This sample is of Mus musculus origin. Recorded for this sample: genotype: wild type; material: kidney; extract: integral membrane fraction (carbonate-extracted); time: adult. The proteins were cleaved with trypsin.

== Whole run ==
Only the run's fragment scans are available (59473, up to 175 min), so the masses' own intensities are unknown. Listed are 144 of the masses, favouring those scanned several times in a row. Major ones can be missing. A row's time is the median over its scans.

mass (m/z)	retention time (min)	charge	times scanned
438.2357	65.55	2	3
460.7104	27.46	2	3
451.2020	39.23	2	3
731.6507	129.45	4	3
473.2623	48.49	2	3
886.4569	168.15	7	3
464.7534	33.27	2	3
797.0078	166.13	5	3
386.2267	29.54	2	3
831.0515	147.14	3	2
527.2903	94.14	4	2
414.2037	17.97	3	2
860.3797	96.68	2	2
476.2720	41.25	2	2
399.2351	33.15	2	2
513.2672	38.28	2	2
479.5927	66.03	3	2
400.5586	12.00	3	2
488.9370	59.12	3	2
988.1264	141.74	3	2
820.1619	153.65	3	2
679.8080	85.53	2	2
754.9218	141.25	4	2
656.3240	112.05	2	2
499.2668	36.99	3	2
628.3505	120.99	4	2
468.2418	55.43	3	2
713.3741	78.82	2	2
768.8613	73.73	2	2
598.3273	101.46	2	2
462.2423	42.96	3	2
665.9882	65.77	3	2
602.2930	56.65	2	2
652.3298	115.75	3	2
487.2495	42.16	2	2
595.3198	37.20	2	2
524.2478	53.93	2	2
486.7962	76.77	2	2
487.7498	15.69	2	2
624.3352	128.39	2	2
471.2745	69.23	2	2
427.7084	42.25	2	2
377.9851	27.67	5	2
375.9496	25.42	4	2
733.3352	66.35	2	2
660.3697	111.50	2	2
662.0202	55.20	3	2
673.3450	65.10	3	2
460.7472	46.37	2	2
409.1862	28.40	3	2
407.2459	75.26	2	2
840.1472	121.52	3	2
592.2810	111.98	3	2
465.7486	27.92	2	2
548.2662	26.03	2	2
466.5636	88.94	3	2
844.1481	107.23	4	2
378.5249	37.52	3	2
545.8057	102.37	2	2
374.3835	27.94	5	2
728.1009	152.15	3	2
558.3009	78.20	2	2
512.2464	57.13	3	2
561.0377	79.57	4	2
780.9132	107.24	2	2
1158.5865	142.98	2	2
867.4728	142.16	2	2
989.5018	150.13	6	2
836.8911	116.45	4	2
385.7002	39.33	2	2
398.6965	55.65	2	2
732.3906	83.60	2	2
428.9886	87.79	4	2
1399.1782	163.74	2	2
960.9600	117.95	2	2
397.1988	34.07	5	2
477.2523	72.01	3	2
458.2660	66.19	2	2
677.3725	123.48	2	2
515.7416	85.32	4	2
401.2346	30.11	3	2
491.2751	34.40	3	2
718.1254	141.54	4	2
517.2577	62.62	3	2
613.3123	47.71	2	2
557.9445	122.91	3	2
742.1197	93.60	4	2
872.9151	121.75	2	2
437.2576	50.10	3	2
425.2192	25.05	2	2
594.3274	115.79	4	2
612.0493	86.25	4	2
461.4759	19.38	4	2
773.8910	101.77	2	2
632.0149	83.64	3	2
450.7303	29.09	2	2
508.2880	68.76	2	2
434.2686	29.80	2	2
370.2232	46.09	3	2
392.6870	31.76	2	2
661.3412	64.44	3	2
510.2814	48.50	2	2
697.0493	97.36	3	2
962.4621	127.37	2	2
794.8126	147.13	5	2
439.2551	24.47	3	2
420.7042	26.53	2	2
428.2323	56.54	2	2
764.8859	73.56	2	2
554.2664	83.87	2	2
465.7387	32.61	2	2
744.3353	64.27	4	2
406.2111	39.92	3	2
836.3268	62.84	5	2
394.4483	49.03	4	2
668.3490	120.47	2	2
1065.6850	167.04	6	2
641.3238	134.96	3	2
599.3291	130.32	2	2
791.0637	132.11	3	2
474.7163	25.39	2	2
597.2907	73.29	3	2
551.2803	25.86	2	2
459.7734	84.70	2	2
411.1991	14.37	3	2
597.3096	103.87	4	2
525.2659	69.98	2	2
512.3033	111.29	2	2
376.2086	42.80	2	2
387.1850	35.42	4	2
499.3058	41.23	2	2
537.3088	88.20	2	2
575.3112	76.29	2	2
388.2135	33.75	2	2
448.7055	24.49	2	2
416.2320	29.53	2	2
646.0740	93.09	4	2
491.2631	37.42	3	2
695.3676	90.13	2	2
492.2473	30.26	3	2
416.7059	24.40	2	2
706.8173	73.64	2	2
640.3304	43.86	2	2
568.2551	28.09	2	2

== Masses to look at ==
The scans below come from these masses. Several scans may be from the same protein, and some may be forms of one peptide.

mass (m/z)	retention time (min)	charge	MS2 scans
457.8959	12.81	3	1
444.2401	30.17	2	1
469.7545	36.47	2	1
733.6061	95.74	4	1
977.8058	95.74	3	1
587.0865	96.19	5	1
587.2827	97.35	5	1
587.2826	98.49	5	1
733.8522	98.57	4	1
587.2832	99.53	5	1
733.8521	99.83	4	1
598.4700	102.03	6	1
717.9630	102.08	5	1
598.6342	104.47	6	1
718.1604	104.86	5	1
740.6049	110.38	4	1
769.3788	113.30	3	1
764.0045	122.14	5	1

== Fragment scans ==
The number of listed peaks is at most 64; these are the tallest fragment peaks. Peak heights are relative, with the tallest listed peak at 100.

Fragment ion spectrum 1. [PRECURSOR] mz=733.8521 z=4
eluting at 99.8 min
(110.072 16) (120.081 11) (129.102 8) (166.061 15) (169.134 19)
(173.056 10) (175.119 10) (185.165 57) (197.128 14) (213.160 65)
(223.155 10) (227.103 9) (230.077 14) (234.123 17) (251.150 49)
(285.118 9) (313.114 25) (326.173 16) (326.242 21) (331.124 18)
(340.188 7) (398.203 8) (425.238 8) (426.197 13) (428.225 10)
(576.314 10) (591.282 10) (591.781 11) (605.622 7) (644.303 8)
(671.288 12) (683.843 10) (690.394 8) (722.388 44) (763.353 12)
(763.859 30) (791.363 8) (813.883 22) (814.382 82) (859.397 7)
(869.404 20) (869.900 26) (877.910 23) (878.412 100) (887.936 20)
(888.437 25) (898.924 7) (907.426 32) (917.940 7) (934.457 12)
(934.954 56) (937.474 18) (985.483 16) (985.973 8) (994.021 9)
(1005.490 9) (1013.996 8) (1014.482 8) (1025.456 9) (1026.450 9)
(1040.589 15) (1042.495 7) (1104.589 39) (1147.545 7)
Call: LHPVEVGGTDNPAFN(+0.98)HVELNFTDHSGK
Assignment confidence: 65%
Other contenders: LHPVEVGGTDNPAFNHVELN(+0.98)FTDHSGK [15%]; none of these [20%]
Same sequence; the site is what is uncertain.
What each peak is (first sequence): 428.225 -> y4, 644.303 -> y6, 791.363 -> y7, 1147.545 -> y10, 907.426 -> y16^2, 251.150 -> b2, 576.314 -> b5, 1005.490 -> b10, 1014.482 -> b19^2, 129.102 -> y1-18, 814.382 -> y14-18^2, 898.924 -> y16-17^2, 223.155 -> a2, 313.114 -> int. TDN-18, 326.173 -> int. PVE, 331.124 -> int. TDN, 425.238 -> int. PVEV, 110.072 -> immonium H, 120.081 -> immonium F

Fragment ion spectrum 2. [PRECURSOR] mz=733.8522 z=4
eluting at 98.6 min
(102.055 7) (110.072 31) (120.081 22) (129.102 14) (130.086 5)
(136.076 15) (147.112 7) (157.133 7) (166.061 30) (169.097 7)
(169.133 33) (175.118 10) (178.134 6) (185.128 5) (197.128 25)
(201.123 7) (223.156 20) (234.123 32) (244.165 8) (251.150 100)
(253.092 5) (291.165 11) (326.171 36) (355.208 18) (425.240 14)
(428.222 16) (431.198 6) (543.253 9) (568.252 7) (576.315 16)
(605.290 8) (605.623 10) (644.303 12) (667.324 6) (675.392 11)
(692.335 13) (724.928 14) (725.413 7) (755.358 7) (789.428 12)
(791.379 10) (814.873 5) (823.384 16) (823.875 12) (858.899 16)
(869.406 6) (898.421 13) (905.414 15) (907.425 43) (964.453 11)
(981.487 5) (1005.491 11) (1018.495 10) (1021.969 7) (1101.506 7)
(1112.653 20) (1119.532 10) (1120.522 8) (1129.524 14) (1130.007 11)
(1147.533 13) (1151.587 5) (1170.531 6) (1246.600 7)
Call: LHPVEVGGTDNPAFN(+0.98)HVELNFTDHSGK
Assignment confidence: 95%
What each peak is: 147.112 -> y1, 291.165 -> y3, 428.222 -> y4, 543.253 -> y5, 644.303 -> y6, 791.379 -> y7, 905.414 -> y8, 1018.495 -> y9, 1147.533 -> y10, 1246.600 -> y11, 692.335 -> y12^2, 823.384 -> y14^2, 858.899 -> y15^2, 907.425 -> y16^2, 605.290 -> y16^3, 964.453 -> y17^2, 1021.969 -> y18^2, 1129.524 -> y21^2, 251.150 -> b2, 576.315 -> b5, 675.392 -> b6, 789.428 -> b8, 1005.491 -> b10, 1119.532 -> b11, 129.102 -> y1-18, 130.086 -> y1-17, 814.873 -> y14-17^2, 898.421 -> y16-18^2, 1120.522 -> y21-18^2, 1170.531 -> y22-17^2, 223.156 -> a2, 169.097 -> int. PA, 169.133 -> int. PV-28, 197.128 -> int. PV, 253.092 -> int. N(+0.98)H, 326.171 -> int. PVE, 425.240 -> int. PVEV, 568.252 -> int. PAFN(+0.98)H, 667.324 -> int. PAFN(+0.98)HV, 102.055 -> immonium E, 110.072 -> immonium H, 120.081 -> immonium F, 605.623 -> y16^3 isotope

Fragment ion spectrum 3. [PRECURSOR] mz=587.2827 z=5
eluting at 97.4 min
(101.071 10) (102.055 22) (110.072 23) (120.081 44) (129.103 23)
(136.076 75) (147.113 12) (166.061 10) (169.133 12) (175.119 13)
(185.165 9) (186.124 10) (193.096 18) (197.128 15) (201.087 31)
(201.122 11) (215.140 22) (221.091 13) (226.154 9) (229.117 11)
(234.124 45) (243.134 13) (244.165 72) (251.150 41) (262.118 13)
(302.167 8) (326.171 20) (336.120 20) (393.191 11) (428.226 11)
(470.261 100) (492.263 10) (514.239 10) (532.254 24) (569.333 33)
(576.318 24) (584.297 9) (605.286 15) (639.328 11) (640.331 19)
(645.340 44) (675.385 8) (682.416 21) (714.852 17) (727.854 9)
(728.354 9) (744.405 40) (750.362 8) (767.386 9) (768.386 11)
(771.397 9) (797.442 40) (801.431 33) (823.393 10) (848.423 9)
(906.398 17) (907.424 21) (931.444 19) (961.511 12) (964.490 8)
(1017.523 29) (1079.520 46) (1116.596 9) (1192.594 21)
The same neutral mass as scan 2, in a different charge state. A modification may sit on another residue here, which would move the fragments between the two sites. Recurring here: scan 2's b2, b5, b6, y1, y4, y14^2, y16^2 and y16^3.
Call: LHPVEVGGTDNPAFNHVELN(+0.98)FTDHSGK
Assignment confidence: 80%
Other contenders: none of these [20%]
What each peak is: 147.113 -> y1, 428.226 -> y4, 906.398 -> y8, 823.393 -> y14^2, 907.424 -> y16^2, 605.286 -> y16^3, 251.150 -> b2, 576.318 -> b5, 675.385 -> b6, 129.103 -> y1-18, 186.124 -> y2-18, 102.055 -> immonium E, 110.072 -> immonium H, 120.081 -> immonium F

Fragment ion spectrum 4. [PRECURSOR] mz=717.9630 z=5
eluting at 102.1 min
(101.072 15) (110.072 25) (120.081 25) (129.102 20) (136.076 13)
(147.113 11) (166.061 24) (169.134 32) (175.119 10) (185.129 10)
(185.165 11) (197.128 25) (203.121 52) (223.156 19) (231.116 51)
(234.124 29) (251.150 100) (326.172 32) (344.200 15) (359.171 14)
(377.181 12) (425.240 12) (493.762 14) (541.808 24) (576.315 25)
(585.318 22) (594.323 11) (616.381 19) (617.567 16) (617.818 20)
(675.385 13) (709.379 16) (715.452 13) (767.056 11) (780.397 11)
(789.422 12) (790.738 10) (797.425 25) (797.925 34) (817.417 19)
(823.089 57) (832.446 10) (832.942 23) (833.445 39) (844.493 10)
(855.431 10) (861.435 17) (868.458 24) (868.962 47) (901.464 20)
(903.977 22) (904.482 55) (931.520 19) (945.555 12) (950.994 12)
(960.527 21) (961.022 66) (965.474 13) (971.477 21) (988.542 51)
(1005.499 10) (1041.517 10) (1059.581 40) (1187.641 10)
Compared with scan 2, this peptide measures about 653.40 Da heavier. Recurring here: that scan's b2, b5, b6, b8 and b10. Moved by the same mass, divided by the ion's charge: scan 2's y16^3 to 823.089 (y22^3 here).
Call: LHPVEVGGTDNPAFNHVELNFTDHSGKINGTRL
Assignment confidence: 90%
What each peak is: 945.555 -> y9, 541.808 -> y10^2, 780.397 -> y14^2, 901.464 -> y16^2, 950.994 -> y17^2, 767.056 -> y20^3, 790.738 -> y21^3, 823.089 -> y22^3, 251.150 -> b2, 576.315 -> b5, 675.385 -> b6, 789.422 -> b8, 1005.499 -> b10, 223.156 -> a2, 326.172 -> int. PVE, 425.240 -> int. PVEV, 110.072 -> immonium H, 120.081 -> immonium F

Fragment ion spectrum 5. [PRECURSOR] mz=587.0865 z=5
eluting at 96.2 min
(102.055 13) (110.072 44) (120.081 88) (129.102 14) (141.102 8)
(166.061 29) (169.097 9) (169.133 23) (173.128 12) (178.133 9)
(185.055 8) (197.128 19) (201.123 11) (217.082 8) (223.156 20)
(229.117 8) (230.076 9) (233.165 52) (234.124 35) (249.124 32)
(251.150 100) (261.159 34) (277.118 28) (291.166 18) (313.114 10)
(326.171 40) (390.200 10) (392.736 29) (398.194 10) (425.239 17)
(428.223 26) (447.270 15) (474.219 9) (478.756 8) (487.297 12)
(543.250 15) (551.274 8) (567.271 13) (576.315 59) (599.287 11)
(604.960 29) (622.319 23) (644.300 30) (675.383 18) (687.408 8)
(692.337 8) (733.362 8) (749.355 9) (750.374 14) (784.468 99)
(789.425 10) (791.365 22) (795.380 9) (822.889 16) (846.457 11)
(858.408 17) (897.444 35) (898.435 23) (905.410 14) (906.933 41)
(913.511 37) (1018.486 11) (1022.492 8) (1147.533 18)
Relative to scan 2, the neutral mass is about 0.98 Da lighter. Shared peaks include scan 2's y4, y5, y6, y7, y8, y9, y10 and y12^2. Shifted by that mass, divided by the ion's charge: that scan's y14^2 to 822.889, y15^2 to 858.408, y16^2 to 906.933, y16^3 to 604.960.
Call: LHPVEVGGTDNPAFNHVELNFTDHSGK
Assignment confidence: 99%
What each peak is: 291.166 -> y3, 428.223 -> y4, 543.250 -> y5, 644.300 -> y6, 791.365 -> y7, 905.410 -> y8, 1018.486 -> y9, 1147.533 -> y10, 692.337 -> y12^2, 749.355 -> y13^2, 822.889 -> y14^2, 858.408 -> y15^2, 906.933 -> y16^2, 604.960 -> y16^3, 251.150 -> b2, 447.270 -> b4, 576.315 -> b5, 675.383 -> b6, 789.425 -> b8, 129.102 -> y1-18, 551.274 -> b11-18^2, 223.156 -> a2, 141.102 -> int. PA-28, 169.097 -> int. PA, 169.133 -> int. PV-28, 197.128 -> int. PV, 201.123 -> int. VE-28, 217.082 -> int. TD, 229.117 -> int. VE, 230.076 -> int. DN, 249.124 -> int. FT, 326.171 -> int. PVE, 425.239 -> int. PVEV, 102.055 -> immonium E, 110.072 -> immonium H, 120.081 -> immonium F

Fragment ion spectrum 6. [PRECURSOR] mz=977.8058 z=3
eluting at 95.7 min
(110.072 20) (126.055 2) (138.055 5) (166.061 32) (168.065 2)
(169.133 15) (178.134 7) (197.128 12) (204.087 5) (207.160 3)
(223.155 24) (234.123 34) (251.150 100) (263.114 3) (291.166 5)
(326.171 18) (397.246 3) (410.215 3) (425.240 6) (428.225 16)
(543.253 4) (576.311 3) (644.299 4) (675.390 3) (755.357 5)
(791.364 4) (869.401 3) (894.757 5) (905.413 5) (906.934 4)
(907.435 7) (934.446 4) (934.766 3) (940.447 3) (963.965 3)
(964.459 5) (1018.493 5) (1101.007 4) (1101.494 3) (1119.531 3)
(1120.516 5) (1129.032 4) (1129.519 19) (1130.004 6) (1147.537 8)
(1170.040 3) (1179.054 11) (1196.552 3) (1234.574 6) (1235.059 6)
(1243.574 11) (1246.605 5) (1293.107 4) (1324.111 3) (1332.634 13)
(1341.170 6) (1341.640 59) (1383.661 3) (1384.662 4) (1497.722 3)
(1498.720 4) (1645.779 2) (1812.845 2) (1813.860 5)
The same neutral mass as scan 5, in a different charge state and at about the same time. Recurring here: scan 5's y4, y5, y6, y7, y8, y9, y10 and y16^2.
Call: LHPVEVGGTDNPAFNHVELNFTDHSGK
Assignment confidence: 99%
What each peak is: 291.166 -> y3, 428.225 -> y4, 543.253 -> y5, 644.299 -> y6, 791.364 -> y7, 905.413 -> y8, 1018.493 -> y9, 1147.537 -> y10, 1246.605 -> y11, 1383.661 -> y12, 1497.722 -> y13, 1812.845 -> y16, 906.934 -> y16^2, 963.965 -> y17^2, 1129.032 -> y21^2, 251.150 -> b2, 576.311 -> b5, 675.390 -> b6, 1119.531 -> b11, 410.215 -> y4-18, 1129.519 -> y10-18, 1120.516 -> y21-17^2, 1170.040 -> y22-17^2, 1234.574 -> y23-17^2, 1332.634 -> y25-17^2, 1243.574 -> b23-18^2, 1384.662 -> b26-17^2, 223.155 -> a2, 169.133 -> int. PV-28, 197.128 -> int. PV, 326.171 -> int. PVE, 425.240 -> int. PVEV, 110.072 -> immonium H, 907.435 -> y16^2 isotope, 964.459 -> y17^2 isotope, 1498.720 -> y13 isotope

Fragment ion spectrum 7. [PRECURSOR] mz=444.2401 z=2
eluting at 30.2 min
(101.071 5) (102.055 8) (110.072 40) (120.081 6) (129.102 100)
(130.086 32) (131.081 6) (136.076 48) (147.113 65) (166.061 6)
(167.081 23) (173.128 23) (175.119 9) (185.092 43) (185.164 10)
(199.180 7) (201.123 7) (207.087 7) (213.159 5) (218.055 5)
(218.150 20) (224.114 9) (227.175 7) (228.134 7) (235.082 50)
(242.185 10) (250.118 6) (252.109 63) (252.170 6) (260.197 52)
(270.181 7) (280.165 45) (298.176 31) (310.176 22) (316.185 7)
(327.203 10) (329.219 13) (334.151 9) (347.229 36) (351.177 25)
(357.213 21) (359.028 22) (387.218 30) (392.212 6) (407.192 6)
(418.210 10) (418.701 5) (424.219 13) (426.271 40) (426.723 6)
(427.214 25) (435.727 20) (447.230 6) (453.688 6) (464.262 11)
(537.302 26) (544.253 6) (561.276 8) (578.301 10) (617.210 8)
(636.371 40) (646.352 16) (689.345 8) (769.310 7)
Call: NHVLNYK
Assignment confidence: 99%
What each peak is: 147.113 -> y1, 310.176 -> y2, 424.219 -> y3, 537.302 -> y4, 636.371 -> y5, 387.218 -> y6^2, 252.109 -> b2, 351.177 -> b3, 464.262 -> b4, 578.301 -> b5, 129.102 -> y1-18, 130.086 -> y1-17, 407.192 -> y3-17, 235.082 -> b2-17, 334.151 -> b3-17, 447.230 -> b4-17, 561.276 -> b5-17, 224.114 -> a2, 435.727 -> prec-17^2, 185.164 -> int. VL-28, 213.159 -> int. VL, 228.134 -> int. LN, 327.203 -> int. VLN, 110.072 -> immonium H, 136.076 -> immonium Y

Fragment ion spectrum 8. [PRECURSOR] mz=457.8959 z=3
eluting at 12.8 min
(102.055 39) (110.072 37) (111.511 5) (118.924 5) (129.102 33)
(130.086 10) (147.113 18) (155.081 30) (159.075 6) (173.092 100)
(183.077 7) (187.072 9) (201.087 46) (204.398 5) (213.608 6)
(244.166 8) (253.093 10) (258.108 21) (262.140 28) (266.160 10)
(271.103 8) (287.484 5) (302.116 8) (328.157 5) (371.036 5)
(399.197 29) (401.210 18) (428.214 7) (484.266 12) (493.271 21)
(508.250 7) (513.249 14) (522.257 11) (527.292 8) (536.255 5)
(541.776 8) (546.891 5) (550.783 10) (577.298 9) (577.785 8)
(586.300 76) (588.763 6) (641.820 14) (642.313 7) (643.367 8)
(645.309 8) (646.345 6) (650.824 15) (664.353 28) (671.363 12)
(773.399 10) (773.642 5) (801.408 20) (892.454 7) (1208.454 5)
Call: AEADALHHKHDK
Assignment confidence: 99%
What each peak is: 147.113 -> y1, 262.140 -> y2, 399.197 -> y3, 527.292 -> y4, 664.353 -> y5, 801.408 -> y6, 401.210 -> y6^2, 493.271 -> y8^2, 550.783 -> y9^2, 586.300 -> y10^2, 650.824 -> y11^2, 201.087 -> b2, 129.102 -> y1-18, 130.086 -> y1-17, 646.345 -> y5-18, 484.266 -> y8-18^2, 541.776 -> y9-18^2, 577.298 -> y10-18^2, 577.785 -> y10-17^2, 641.820 -> y11-18^2, 642.313 -> y11-17^2, 183.077 -> b2-18, 173.092 -> a2, 159.075 -> int. AD-28, 187.072 -> int. AD, 253.093 -> int. HD, 258.108 -> int. ADA, 266.160 -> int. HK, 102.055 -> immonium E, 110.072 -> immonium H

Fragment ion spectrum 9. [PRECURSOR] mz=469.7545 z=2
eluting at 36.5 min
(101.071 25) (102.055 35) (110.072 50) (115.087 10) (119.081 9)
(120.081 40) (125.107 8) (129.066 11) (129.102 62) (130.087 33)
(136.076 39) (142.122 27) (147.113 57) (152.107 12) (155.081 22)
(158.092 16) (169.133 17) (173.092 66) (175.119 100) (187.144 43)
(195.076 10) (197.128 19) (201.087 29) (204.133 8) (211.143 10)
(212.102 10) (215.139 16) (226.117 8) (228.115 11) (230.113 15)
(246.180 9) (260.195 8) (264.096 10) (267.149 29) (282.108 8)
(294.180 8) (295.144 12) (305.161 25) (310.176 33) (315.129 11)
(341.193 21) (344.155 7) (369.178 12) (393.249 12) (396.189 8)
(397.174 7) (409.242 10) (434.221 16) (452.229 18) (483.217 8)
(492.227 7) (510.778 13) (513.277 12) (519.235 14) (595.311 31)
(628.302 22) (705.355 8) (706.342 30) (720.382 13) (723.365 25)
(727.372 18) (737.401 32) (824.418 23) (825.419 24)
Call: none found

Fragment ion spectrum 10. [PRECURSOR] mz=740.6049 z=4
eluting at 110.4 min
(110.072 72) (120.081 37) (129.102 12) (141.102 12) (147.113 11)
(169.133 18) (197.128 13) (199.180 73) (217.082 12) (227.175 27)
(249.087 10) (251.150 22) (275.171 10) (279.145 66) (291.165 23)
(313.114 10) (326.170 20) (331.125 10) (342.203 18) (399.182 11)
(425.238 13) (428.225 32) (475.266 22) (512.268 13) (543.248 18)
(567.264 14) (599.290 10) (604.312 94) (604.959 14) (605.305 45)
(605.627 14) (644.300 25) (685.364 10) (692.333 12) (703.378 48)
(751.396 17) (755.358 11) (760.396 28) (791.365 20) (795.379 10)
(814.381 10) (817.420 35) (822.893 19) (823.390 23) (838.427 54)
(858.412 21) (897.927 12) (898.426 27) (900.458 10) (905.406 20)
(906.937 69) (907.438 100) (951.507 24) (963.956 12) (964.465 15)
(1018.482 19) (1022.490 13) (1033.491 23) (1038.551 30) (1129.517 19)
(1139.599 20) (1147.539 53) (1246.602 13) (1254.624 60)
Compared with scan 5, the neutral mass is about 27.99 Da heavier. The peaks in common include that scan's y5, y6, y7, y8, y9, y12^2, y14^2 and y15^2. Moved by the same mass: scan 5's b2 to 279.145, b4 to 475.266, b5 to 604.312, b6 to 703.378, b8 to 817.420.
Call: (+27.99)-LHPVEVGGTDNPAFNHVELNFTDHSGK
Assignment confidence: 85%
Other contenders: none of these [15%]
What each peak is: 147.113 -> y1, 291.165 -> y3, 428.225 -> y4, 543.248 -> y5, 644.300 -> y6, 791.365 -> y7, 905.406 -> y8, 1018.482 -> y9, 1246.602 -> y11, 692.333 -> y12^2, 822.893 -> y14^2, 858.412 -> y15^2, 963.956 -> y17^2, 279.145 -> b2, 475.266 -> b4, 604.312 -> b5, 703.378 -> b6, 760.396 -> b7, 817.420 -> b8, 1033.491 -> b10, 1147.539 -> b11, 906.937 -> b17^2, 604.959 -> b17^3, 129.102 -> y1-18, 814.381 -> y14-17^2, 685.364 -> b6-18, 900.458 -> b9-18, 1129.517 -> b11-18, 897.927 -> b17-18^2, 898.426 -> b17-17^2, 251.150 -> a2, 169.133 -> int. PV-28, 197.128 -> int. PV, 217.082 -> int. TD, 313.114 -> int. TDN-18, 326.170 -> int. PVE, 331.125 -> int. TDN, 342.203 -> int. VEL, 425.238 -> int. PVEV, 567.264 -> int. PAFNH, 110.072 -> immonium H, 120.081 -> immonium F, 823.390 -> y14^2 isotope, 907.438 -> b17^2 isotope, 964.465 -> y17^2 isotope

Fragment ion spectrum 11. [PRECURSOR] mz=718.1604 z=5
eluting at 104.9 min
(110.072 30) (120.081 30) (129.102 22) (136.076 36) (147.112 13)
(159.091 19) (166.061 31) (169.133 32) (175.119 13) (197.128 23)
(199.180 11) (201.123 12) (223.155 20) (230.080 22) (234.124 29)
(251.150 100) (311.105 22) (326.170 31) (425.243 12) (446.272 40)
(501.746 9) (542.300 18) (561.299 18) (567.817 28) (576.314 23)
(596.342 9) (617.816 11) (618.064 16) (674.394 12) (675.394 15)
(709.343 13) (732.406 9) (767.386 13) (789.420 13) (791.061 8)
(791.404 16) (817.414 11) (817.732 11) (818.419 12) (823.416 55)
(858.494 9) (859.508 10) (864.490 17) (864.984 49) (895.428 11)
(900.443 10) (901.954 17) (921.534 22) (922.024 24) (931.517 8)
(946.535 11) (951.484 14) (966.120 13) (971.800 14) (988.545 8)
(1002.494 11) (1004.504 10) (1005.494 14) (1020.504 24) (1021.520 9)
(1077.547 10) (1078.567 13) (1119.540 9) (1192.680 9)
Against scan 4, this peptide measures about 0.99 Da heavier. Shared peaks include scan 4's b2, b5, b6, b8 and b10. Shifted by that mass, divided by the ion's charge: scan 4's y9 to 946.535, y10^2 to 542.300, y16^2 to 901.954, y17^2 to 951.484, y20^3 to 767.386.
Call: LHPVEVGGTDNPAFNHVELNFTDHSGKIN(+0.98)GTRL
Assignment confidence: 99%
What each peak is: 446.272 -> y4, 561.299 -> y5, 674.394 -> y6, 859.508 -> y8, 946.535 -> y9, 542.300 -> y10^2, 901.954 -> y16^2, 951.484 -> y17^2, 767.386 -> y20^3, 791.061 -> y21^3, 823.416 -> y22^3, 1004.504 -> y28^3, 251.150 -> b2, 576.314 -> b5, 675.394 -> b6, 732.406 -> b7, 789.420 -> b8, 1005.494 -> b10, 1119.540 -> b11, 971.800 -> b27^3, 709.343 -> b14-17^2, 223.155 -> a2, 169.133 -> int. PV-28, 197.128 -> int. PV, 326.170 -> int. PVE, 110.072 -> immonium H, 120.081 -> immonium F

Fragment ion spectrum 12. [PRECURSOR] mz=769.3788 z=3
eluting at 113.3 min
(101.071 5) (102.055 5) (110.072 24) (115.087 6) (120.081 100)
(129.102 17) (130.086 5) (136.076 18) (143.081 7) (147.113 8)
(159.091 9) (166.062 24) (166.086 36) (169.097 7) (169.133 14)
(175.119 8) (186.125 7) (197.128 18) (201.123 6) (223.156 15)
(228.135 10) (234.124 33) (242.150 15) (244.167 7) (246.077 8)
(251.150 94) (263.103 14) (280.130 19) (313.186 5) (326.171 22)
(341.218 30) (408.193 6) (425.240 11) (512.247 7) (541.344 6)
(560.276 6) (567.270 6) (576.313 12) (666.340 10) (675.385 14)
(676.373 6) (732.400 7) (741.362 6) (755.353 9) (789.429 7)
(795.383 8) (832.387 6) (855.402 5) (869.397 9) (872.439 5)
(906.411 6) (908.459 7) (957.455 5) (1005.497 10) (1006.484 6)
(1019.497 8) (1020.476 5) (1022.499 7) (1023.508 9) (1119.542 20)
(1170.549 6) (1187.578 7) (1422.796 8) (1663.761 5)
Against scan 6, this peptide measures about 625.28 Da lighter. Recurring here: that scan's b2, b5, b6 and b11. Shifted by that mass: that scan's y7 to 166.086 (y1 here), y8 to 280.130 (y2 here), y13 to 872.439 (y7 here), y16 to 1187.578 (y10 here).
Call: LHPVEVGGTDNPAFNHVELNF
Assignment confidence: 99%
What each peak is: 166.086 -> y1, 280.130 -> y2, 872.439 -> y7, 1019.497 -> y8, 1187.578 -> y10, 251.150 -> b2, 576.313 -> b5, 675.385 -> b6, 732.400 -> b7, 789.429 -> b8, 1005.497 -> b10, 1119.542 -> b11, 560.276 -> b11^2, 957.455 -> b18^2, 263.103 -> y2-17, 741.362 -> y6-17, 855.402 -> y7-17, 1170.549 -> y10-17, 223.156 -> a2, 169.097 -> int. PA, 169.133 -> int. PV-28, 197.128 -> int. PV, 228.135 -> int. LN, 326.171 -> int. PVE, 425.240 -> int. PVEV, 567.270 -> int. PAFNH, 666.340 -> int. PAFNHV, 102.055 -> immonium E, 110.072 -> immonium H, 120.081 -> immonium F

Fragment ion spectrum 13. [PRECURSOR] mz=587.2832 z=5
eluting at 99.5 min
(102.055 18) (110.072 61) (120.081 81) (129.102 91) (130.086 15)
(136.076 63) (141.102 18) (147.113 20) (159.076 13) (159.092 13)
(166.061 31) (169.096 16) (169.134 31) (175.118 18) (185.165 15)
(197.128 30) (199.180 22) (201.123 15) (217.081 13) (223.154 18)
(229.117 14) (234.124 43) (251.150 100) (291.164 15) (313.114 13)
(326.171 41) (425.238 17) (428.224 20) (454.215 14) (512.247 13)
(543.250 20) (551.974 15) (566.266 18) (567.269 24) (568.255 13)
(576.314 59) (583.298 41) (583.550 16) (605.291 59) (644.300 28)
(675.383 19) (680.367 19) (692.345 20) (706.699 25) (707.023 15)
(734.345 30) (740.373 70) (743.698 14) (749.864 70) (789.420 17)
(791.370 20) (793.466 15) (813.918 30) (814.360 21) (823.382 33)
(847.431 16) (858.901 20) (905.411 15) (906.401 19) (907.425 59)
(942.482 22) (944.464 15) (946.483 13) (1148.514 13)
Call: LHPVEVGGTDNPAFN(+0.98)HVELNFTDHSGK
Assignment confidence: 45%
Other contenders: LHPVEVGGTDNPAFNHVELN(+0.98)FTDHSGK [45%]
Same sequence; the site is what is uncertain.
What each peak is (first sequence): 147.113 -> y1, 291.164 -> y3, 428.224 -> y4, 543.250 -> y5, 644.300 -> y6, 791.370 -> y7, 905.411 -> y8, 692.345 -> y12^2, 823.382 -> y14^2, 858.901 -> y15^2, 907.425 -> y16^2, 605.291 -> y16^3, 734.345 -> y20^3, 251.150 -> b2, 576.314 -> b5, 675.383 -> b6, 789.420 -> b8, 129.102 -> y1-18, 130.086 -> y1-17, 223.154 -> a2, 141.102 -> int. PA-28, 159.076 -> int. GT, 169.096 -> int. PA, 169.134 -> int. PV-28, 197.128 -> int. PV, 201.123 -> int. VE-28, 217.081 -> int. TD, 229.117 -> int. VE, 326.171 -> int. PVE, 425.238 -> int. PVEV, 568.255 -> int. PAFN(+0.98)H, 102.055 -> immonium E, 110.072 -> immonium H, 120.081 -> immonium F

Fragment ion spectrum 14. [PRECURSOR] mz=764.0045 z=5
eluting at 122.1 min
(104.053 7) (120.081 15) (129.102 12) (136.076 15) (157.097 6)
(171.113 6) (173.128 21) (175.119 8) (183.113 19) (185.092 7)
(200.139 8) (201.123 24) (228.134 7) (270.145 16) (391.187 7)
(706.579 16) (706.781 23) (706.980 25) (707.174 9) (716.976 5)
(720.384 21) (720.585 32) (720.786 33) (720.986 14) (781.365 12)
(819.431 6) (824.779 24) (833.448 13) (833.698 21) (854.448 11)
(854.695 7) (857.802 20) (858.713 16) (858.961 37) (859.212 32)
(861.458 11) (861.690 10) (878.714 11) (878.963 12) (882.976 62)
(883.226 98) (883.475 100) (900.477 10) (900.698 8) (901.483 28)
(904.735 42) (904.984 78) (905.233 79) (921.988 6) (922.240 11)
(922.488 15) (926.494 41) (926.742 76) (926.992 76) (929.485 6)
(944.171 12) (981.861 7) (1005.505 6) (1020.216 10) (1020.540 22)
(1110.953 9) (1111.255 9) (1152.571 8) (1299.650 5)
Call: no peptide assigned

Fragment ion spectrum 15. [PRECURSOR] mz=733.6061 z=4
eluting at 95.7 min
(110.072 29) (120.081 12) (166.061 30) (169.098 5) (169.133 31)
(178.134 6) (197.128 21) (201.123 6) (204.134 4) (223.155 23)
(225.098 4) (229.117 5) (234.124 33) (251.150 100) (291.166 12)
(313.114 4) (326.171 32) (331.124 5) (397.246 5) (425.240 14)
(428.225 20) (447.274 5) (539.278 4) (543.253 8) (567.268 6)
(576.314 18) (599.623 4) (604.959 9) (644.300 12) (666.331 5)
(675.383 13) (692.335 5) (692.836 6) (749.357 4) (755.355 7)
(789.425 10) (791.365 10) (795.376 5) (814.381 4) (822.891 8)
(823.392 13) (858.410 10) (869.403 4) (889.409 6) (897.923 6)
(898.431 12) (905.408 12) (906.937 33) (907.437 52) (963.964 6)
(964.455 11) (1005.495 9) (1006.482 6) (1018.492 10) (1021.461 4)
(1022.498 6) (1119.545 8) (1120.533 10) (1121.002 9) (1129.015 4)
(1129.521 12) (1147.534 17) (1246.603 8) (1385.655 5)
Same neutral mass as scan 6, at another charge and at about the same time. Recurring here: that scan's y7, y8, y9, y10, y11, y16^2, y17^2 and y21^2.
Call: LHPVEVGGTDNPAFNHVELNFTDHSGK
Assignment confidence: 99%
What each peak is: 204.134 -> y2, 291.166 -> y3, 428.225 -> y4, 543.253 -> y5, 644.300 -> y6, 791.365 -> y7, 905.408 -> y8, 1018.492 -> y9, 1147.534 -> y10, 1246.603 -> y11, 692.335 -> y12^2, 749.357 -> y13^2, 822.891 -> y14^2, 858.410 -> y15^2, 906.937 -> y16^2, 604.959 -> y16^3, 963.964 -> y17^2, 1021.461 -> y18^2, 1129.015 -> y21^2, 251.150 -> b2, 447.274 -> b4, 576.314 -> b5, 675.383 -> b6, 789.425 -> b8, 1005.495 -> b10, 1119.545 -> b11, 1129.521 -> y10-18, 814.381 -> y14-17^2, 897.923 -> y16-18^2, 898.431 -> y16-17^2, 223.155 -> a2, 169.098 -> int. PA, 169.133 -> int. PV-28, 197.128 -> int. PV, 201.123 -> int. VE-28, 225.098 -> int. HS, 229.117 -> int. VE, 313.114 -> int. TDN-18, 326.171 -> int. PVE, 331.124 -> int. TDN, 425.240 -> int. PVEV, 539.278 -> int. PVEVGG, 567.268 -> int. PAFNH, 666.331 -> int. PAFNHV, 110.072 -> immonium H, 120.081 -> immonium F, 692.836 -> y12^2 isotope, 823.392 -> y14^2 isotope, 907.437 -> y16^2 isotope

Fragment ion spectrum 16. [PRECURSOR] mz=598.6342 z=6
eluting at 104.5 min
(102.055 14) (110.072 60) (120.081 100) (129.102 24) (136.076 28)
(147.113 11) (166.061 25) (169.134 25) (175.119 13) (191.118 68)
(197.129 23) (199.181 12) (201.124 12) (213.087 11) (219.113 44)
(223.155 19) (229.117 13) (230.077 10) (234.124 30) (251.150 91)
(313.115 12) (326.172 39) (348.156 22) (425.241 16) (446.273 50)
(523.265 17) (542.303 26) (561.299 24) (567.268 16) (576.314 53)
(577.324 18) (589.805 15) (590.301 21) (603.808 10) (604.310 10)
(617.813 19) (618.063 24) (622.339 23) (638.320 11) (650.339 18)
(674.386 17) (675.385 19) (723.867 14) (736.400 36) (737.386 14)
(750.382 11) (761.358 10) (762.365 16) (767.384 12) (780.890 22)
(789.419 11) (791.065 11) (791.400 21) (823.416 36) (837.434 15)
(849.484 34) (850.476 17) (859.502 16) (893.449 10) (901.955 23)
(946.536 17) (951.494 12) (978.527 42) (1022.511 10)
Same neutral mass as scan 11, in a different charge state and at about the same time. The peaks in common include that scan's y8, y9, y10^2, y16^2, y17^2, y20^3, y21^3 and y22^3.
Call: LHPVEVGGTDNPAFNHVELNFTDHSGKIN(+0.98)GTRL
Assignment confidence: 99%
What each peak is: 446.273 -> y4, 561.299 -> y5, 674.386 -> y6, 859.502 -> y8, 946.536 -> y9, 542.303 -> y10^2, 650.339 -> y12^2, 723.867 -> y13^2, 780.890 -> y14^2, 837.434 -> y15^2, 901.955 -> y16^2, 951.494 -> y17^2, 767.384 -> y20^3, 791.065 -> y21^3, 823.416 -> y22^3, 251.150 -> b2, 576.314 -> b5, 675.385 -> b6, 789.419 -> b8, 893.449 -> y16-17^2, 223.155 -> a2, 169.134 -> int. PV-28, 191.118 -> int. AF-28, 197.129 -> int. PV, 201.124 -> int. VE-28, 219.113 -> int. AF, 229.117 -> int. VE, 230.077 -> int. DN, 326.172 -> int. PVE, 425.241 -> int. PVEV, 567.268 -> int. PAFNH, 102.055 -> immonium E, 110.072 -> immonium H, 120.081 -> immonium F, 791.400 -> y21^3 isotope

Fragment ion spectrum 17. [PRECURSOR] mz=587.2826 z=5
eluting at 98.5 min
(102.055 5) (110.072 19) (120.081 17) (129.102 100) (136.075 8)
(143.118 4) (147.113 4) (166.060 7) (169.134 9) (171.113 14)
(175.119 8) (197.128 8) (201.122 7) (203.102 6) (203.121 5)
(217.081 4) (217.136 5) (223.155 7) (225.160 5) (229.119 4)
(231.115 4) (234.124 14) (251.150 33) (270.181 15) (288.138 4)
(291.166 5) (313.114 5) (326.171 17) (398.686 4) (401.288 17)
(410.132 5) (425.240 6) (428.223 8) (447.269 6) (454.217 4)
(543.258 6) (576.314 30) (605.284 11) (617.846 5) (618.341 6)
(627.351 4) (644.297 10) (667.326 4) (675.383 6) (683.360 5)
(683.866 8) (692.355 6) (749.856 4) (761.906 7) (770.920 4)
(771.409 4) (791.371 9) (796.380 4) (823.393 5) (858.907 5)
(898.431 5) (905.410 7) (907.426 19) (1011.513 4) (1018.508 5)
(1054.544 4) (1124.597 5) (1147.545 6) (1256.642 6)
The same neutral mass as scan 2, at another charge and at about the same time. Shared peaks include scan 2's y7, y8, y9, y10, y14^2, y15^2, y16^2 and y16^3.
Call: LHPVEVGGTDNPAFN(+0.98)HVELNFTDHSGK
Assignment confidence: 90%
What each peak is: 147.113 -> y1, 291.166 -> y3, 428.223 -> y4, 543.258 -> y5, 644.297 -> y6, 791.371 -> y7, 905.410 -> y8, 1018.508 -> y9, 1147.545 -> y10, 749.856 -> y13^2, 823.393 -> y14^2, 858.907 -> y15^2, 907.426 -> y16^2, 605.284 -> y16^3, 251.150 -> b2, 447.269 -> b4, 576.314 -> b5, 675.383 -> b6, 129.102 -> y1-18, 898.431 -> y16-18^2, 771.409 -> b8-18, 223.155 -> a2, 326.171 -> int. PVE, 425.240 -> int. PVEV, 102.055 -> immonium E, 110.072 -> immonium H, 120.081 -> immonium F

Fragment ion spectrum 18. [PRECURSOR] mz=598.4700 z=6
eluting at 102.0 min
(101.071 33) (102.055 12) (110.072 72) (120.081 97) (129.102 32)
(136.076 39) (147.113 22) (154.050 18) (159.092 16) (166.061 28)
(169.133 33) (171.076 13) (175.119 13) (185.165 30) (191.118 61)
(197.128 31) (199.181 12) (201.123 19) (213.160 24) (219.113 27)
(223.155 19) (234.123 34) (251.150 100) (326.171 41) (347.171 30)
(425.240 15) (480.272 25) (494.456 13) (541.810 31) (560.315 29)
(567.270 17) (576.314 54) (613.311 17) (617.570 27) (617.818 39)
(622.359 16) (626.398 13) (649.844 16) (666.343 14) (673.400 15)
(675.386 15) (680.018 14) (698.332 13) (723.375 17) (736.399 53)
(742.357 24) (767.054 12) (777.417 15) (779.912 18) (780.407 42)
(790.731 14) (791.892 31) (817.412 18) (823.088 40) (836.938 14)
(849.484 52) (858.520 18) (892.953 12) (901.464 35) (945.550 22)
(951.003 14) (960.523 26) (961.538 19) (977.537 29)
The same neutral mass as scan 4, at another charge and at about the same time. The peaks in common include scan 4's y9, y10^2, y14^2, y16^2, y17^2, y20^3, y21^3 and y22^3.
Call: LHPVEVGGTDNPAFNHVELNFTDHSGKINGTRL
Assignment confidence: 99%
What each peak is: 560.315 -> y5, 673.400 -> y6, 858.520 -> y8, 945.550 -> y9, 541.810 -> y10^2, 649.844 -> y12^2, 723.375 -> y13^2, 780.407 -> y14^2, 836.938 -> y15^2, 901.464 -> y16^2, 951.003 -> y17^2, 680.018 -> y18^3, 767.054 -> y20^3, 790.731 -> y21^3, 823.088 -> y22^3, 251.150 -> b2, 576.314 -> b5, 675.386 -> b6, 892.953 -> b17^2, 223.155 -> a2, 326.171 -> int. PVE, 425.240 -> int. PVEV, 567.270 -> int. PAFNH, 102.055 -> immonium E, 110.072 -> immonium H, 120.081 -> immonium F
Probable second peptide in the scan: AFQINTFNLK [z=2] - 147.113 -> y1, 219.113 -> b2, 347.171 -> b3, 622.359 -> y5, 736.399 -> y6, 849.484 -> y7, 977.537 -> y8

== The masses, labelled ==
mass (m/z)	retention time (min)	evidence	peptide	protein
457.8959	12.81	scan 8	AEADALHHKHDK	Retreg2
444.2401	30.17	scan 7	NHVLNYK	Slc5a8
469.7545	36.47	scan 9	unknown	-
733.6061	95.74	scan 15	LHPVEVGGTDNPAFNHVELNFTDHSGK	Slc5a8
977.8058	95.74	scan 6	LHPVEVGGTDNPAFNHVELNFTDHSGK	Slc5a8
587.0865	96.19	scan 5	LHPVEVGGTDNPAFNHVELNFTDHSGK	Slc5a8
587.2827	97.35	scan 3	LHPVEVGGTDNPAFNHVELN(+0.98)FTDHSGK (uncertain)	Slc5a8, if the peptide is right
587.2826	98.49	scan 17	LHPVEVGGTDNPAFN(+0.98)HVELNFTDHSGK	Slc5a8
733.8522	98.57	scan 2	LHPVEVGGTDNPAFN(+0.98)HVELNFTDHSGK	Slc5a8
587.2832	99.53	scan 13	LHPVEVGGTDNPAFN(+0.98)HVELNFTDHSGK (site uncertain)	Slc5a8
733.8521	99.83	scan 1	LHPVEVGGTDNPAFN(+0.98)HVELNFTDHSGK (uncertain)	Slc5a8, if the peptide is right
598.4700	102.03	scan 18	LHPVEVGGTDNPAFNHVELNFTDHSGKINGTRL	Slc5a8
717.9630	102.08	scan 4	LHPVEVGGTDNPAFNHVELNFTDHSGKINGTRL	Slc5a8
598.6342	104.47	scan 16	LHPVEVGGTDNPAFNHVELNFTDHSGKIN(+0.98)GTRL	Slc5a8
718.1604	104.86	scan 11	LHPVEVGGTDNPAFNHVELNFTDHSGKIN(+0.98)GTRL	Slc5a8
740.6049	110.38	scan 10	(+27.99)-LHPVEVGGTDNPAFNHVELNFTDHSGK	Slc5a8
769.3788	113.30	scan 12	LHPVEVGGTDNPAFNHVELNF	Slc5a8
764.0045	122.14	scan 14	unknown	-

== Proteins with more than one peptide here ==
- Scans 2, 4, 5, 6, 7, 10, 11, 12, 13, 15, 16, 17 and 18: 4 peptides of Sodium-coupled monocarboxylate transporter 1 (Slc5a8, Q8BYF6). These scans cover residues 572-611 of its 611 residues. Scans 1 and 3 may belong here too.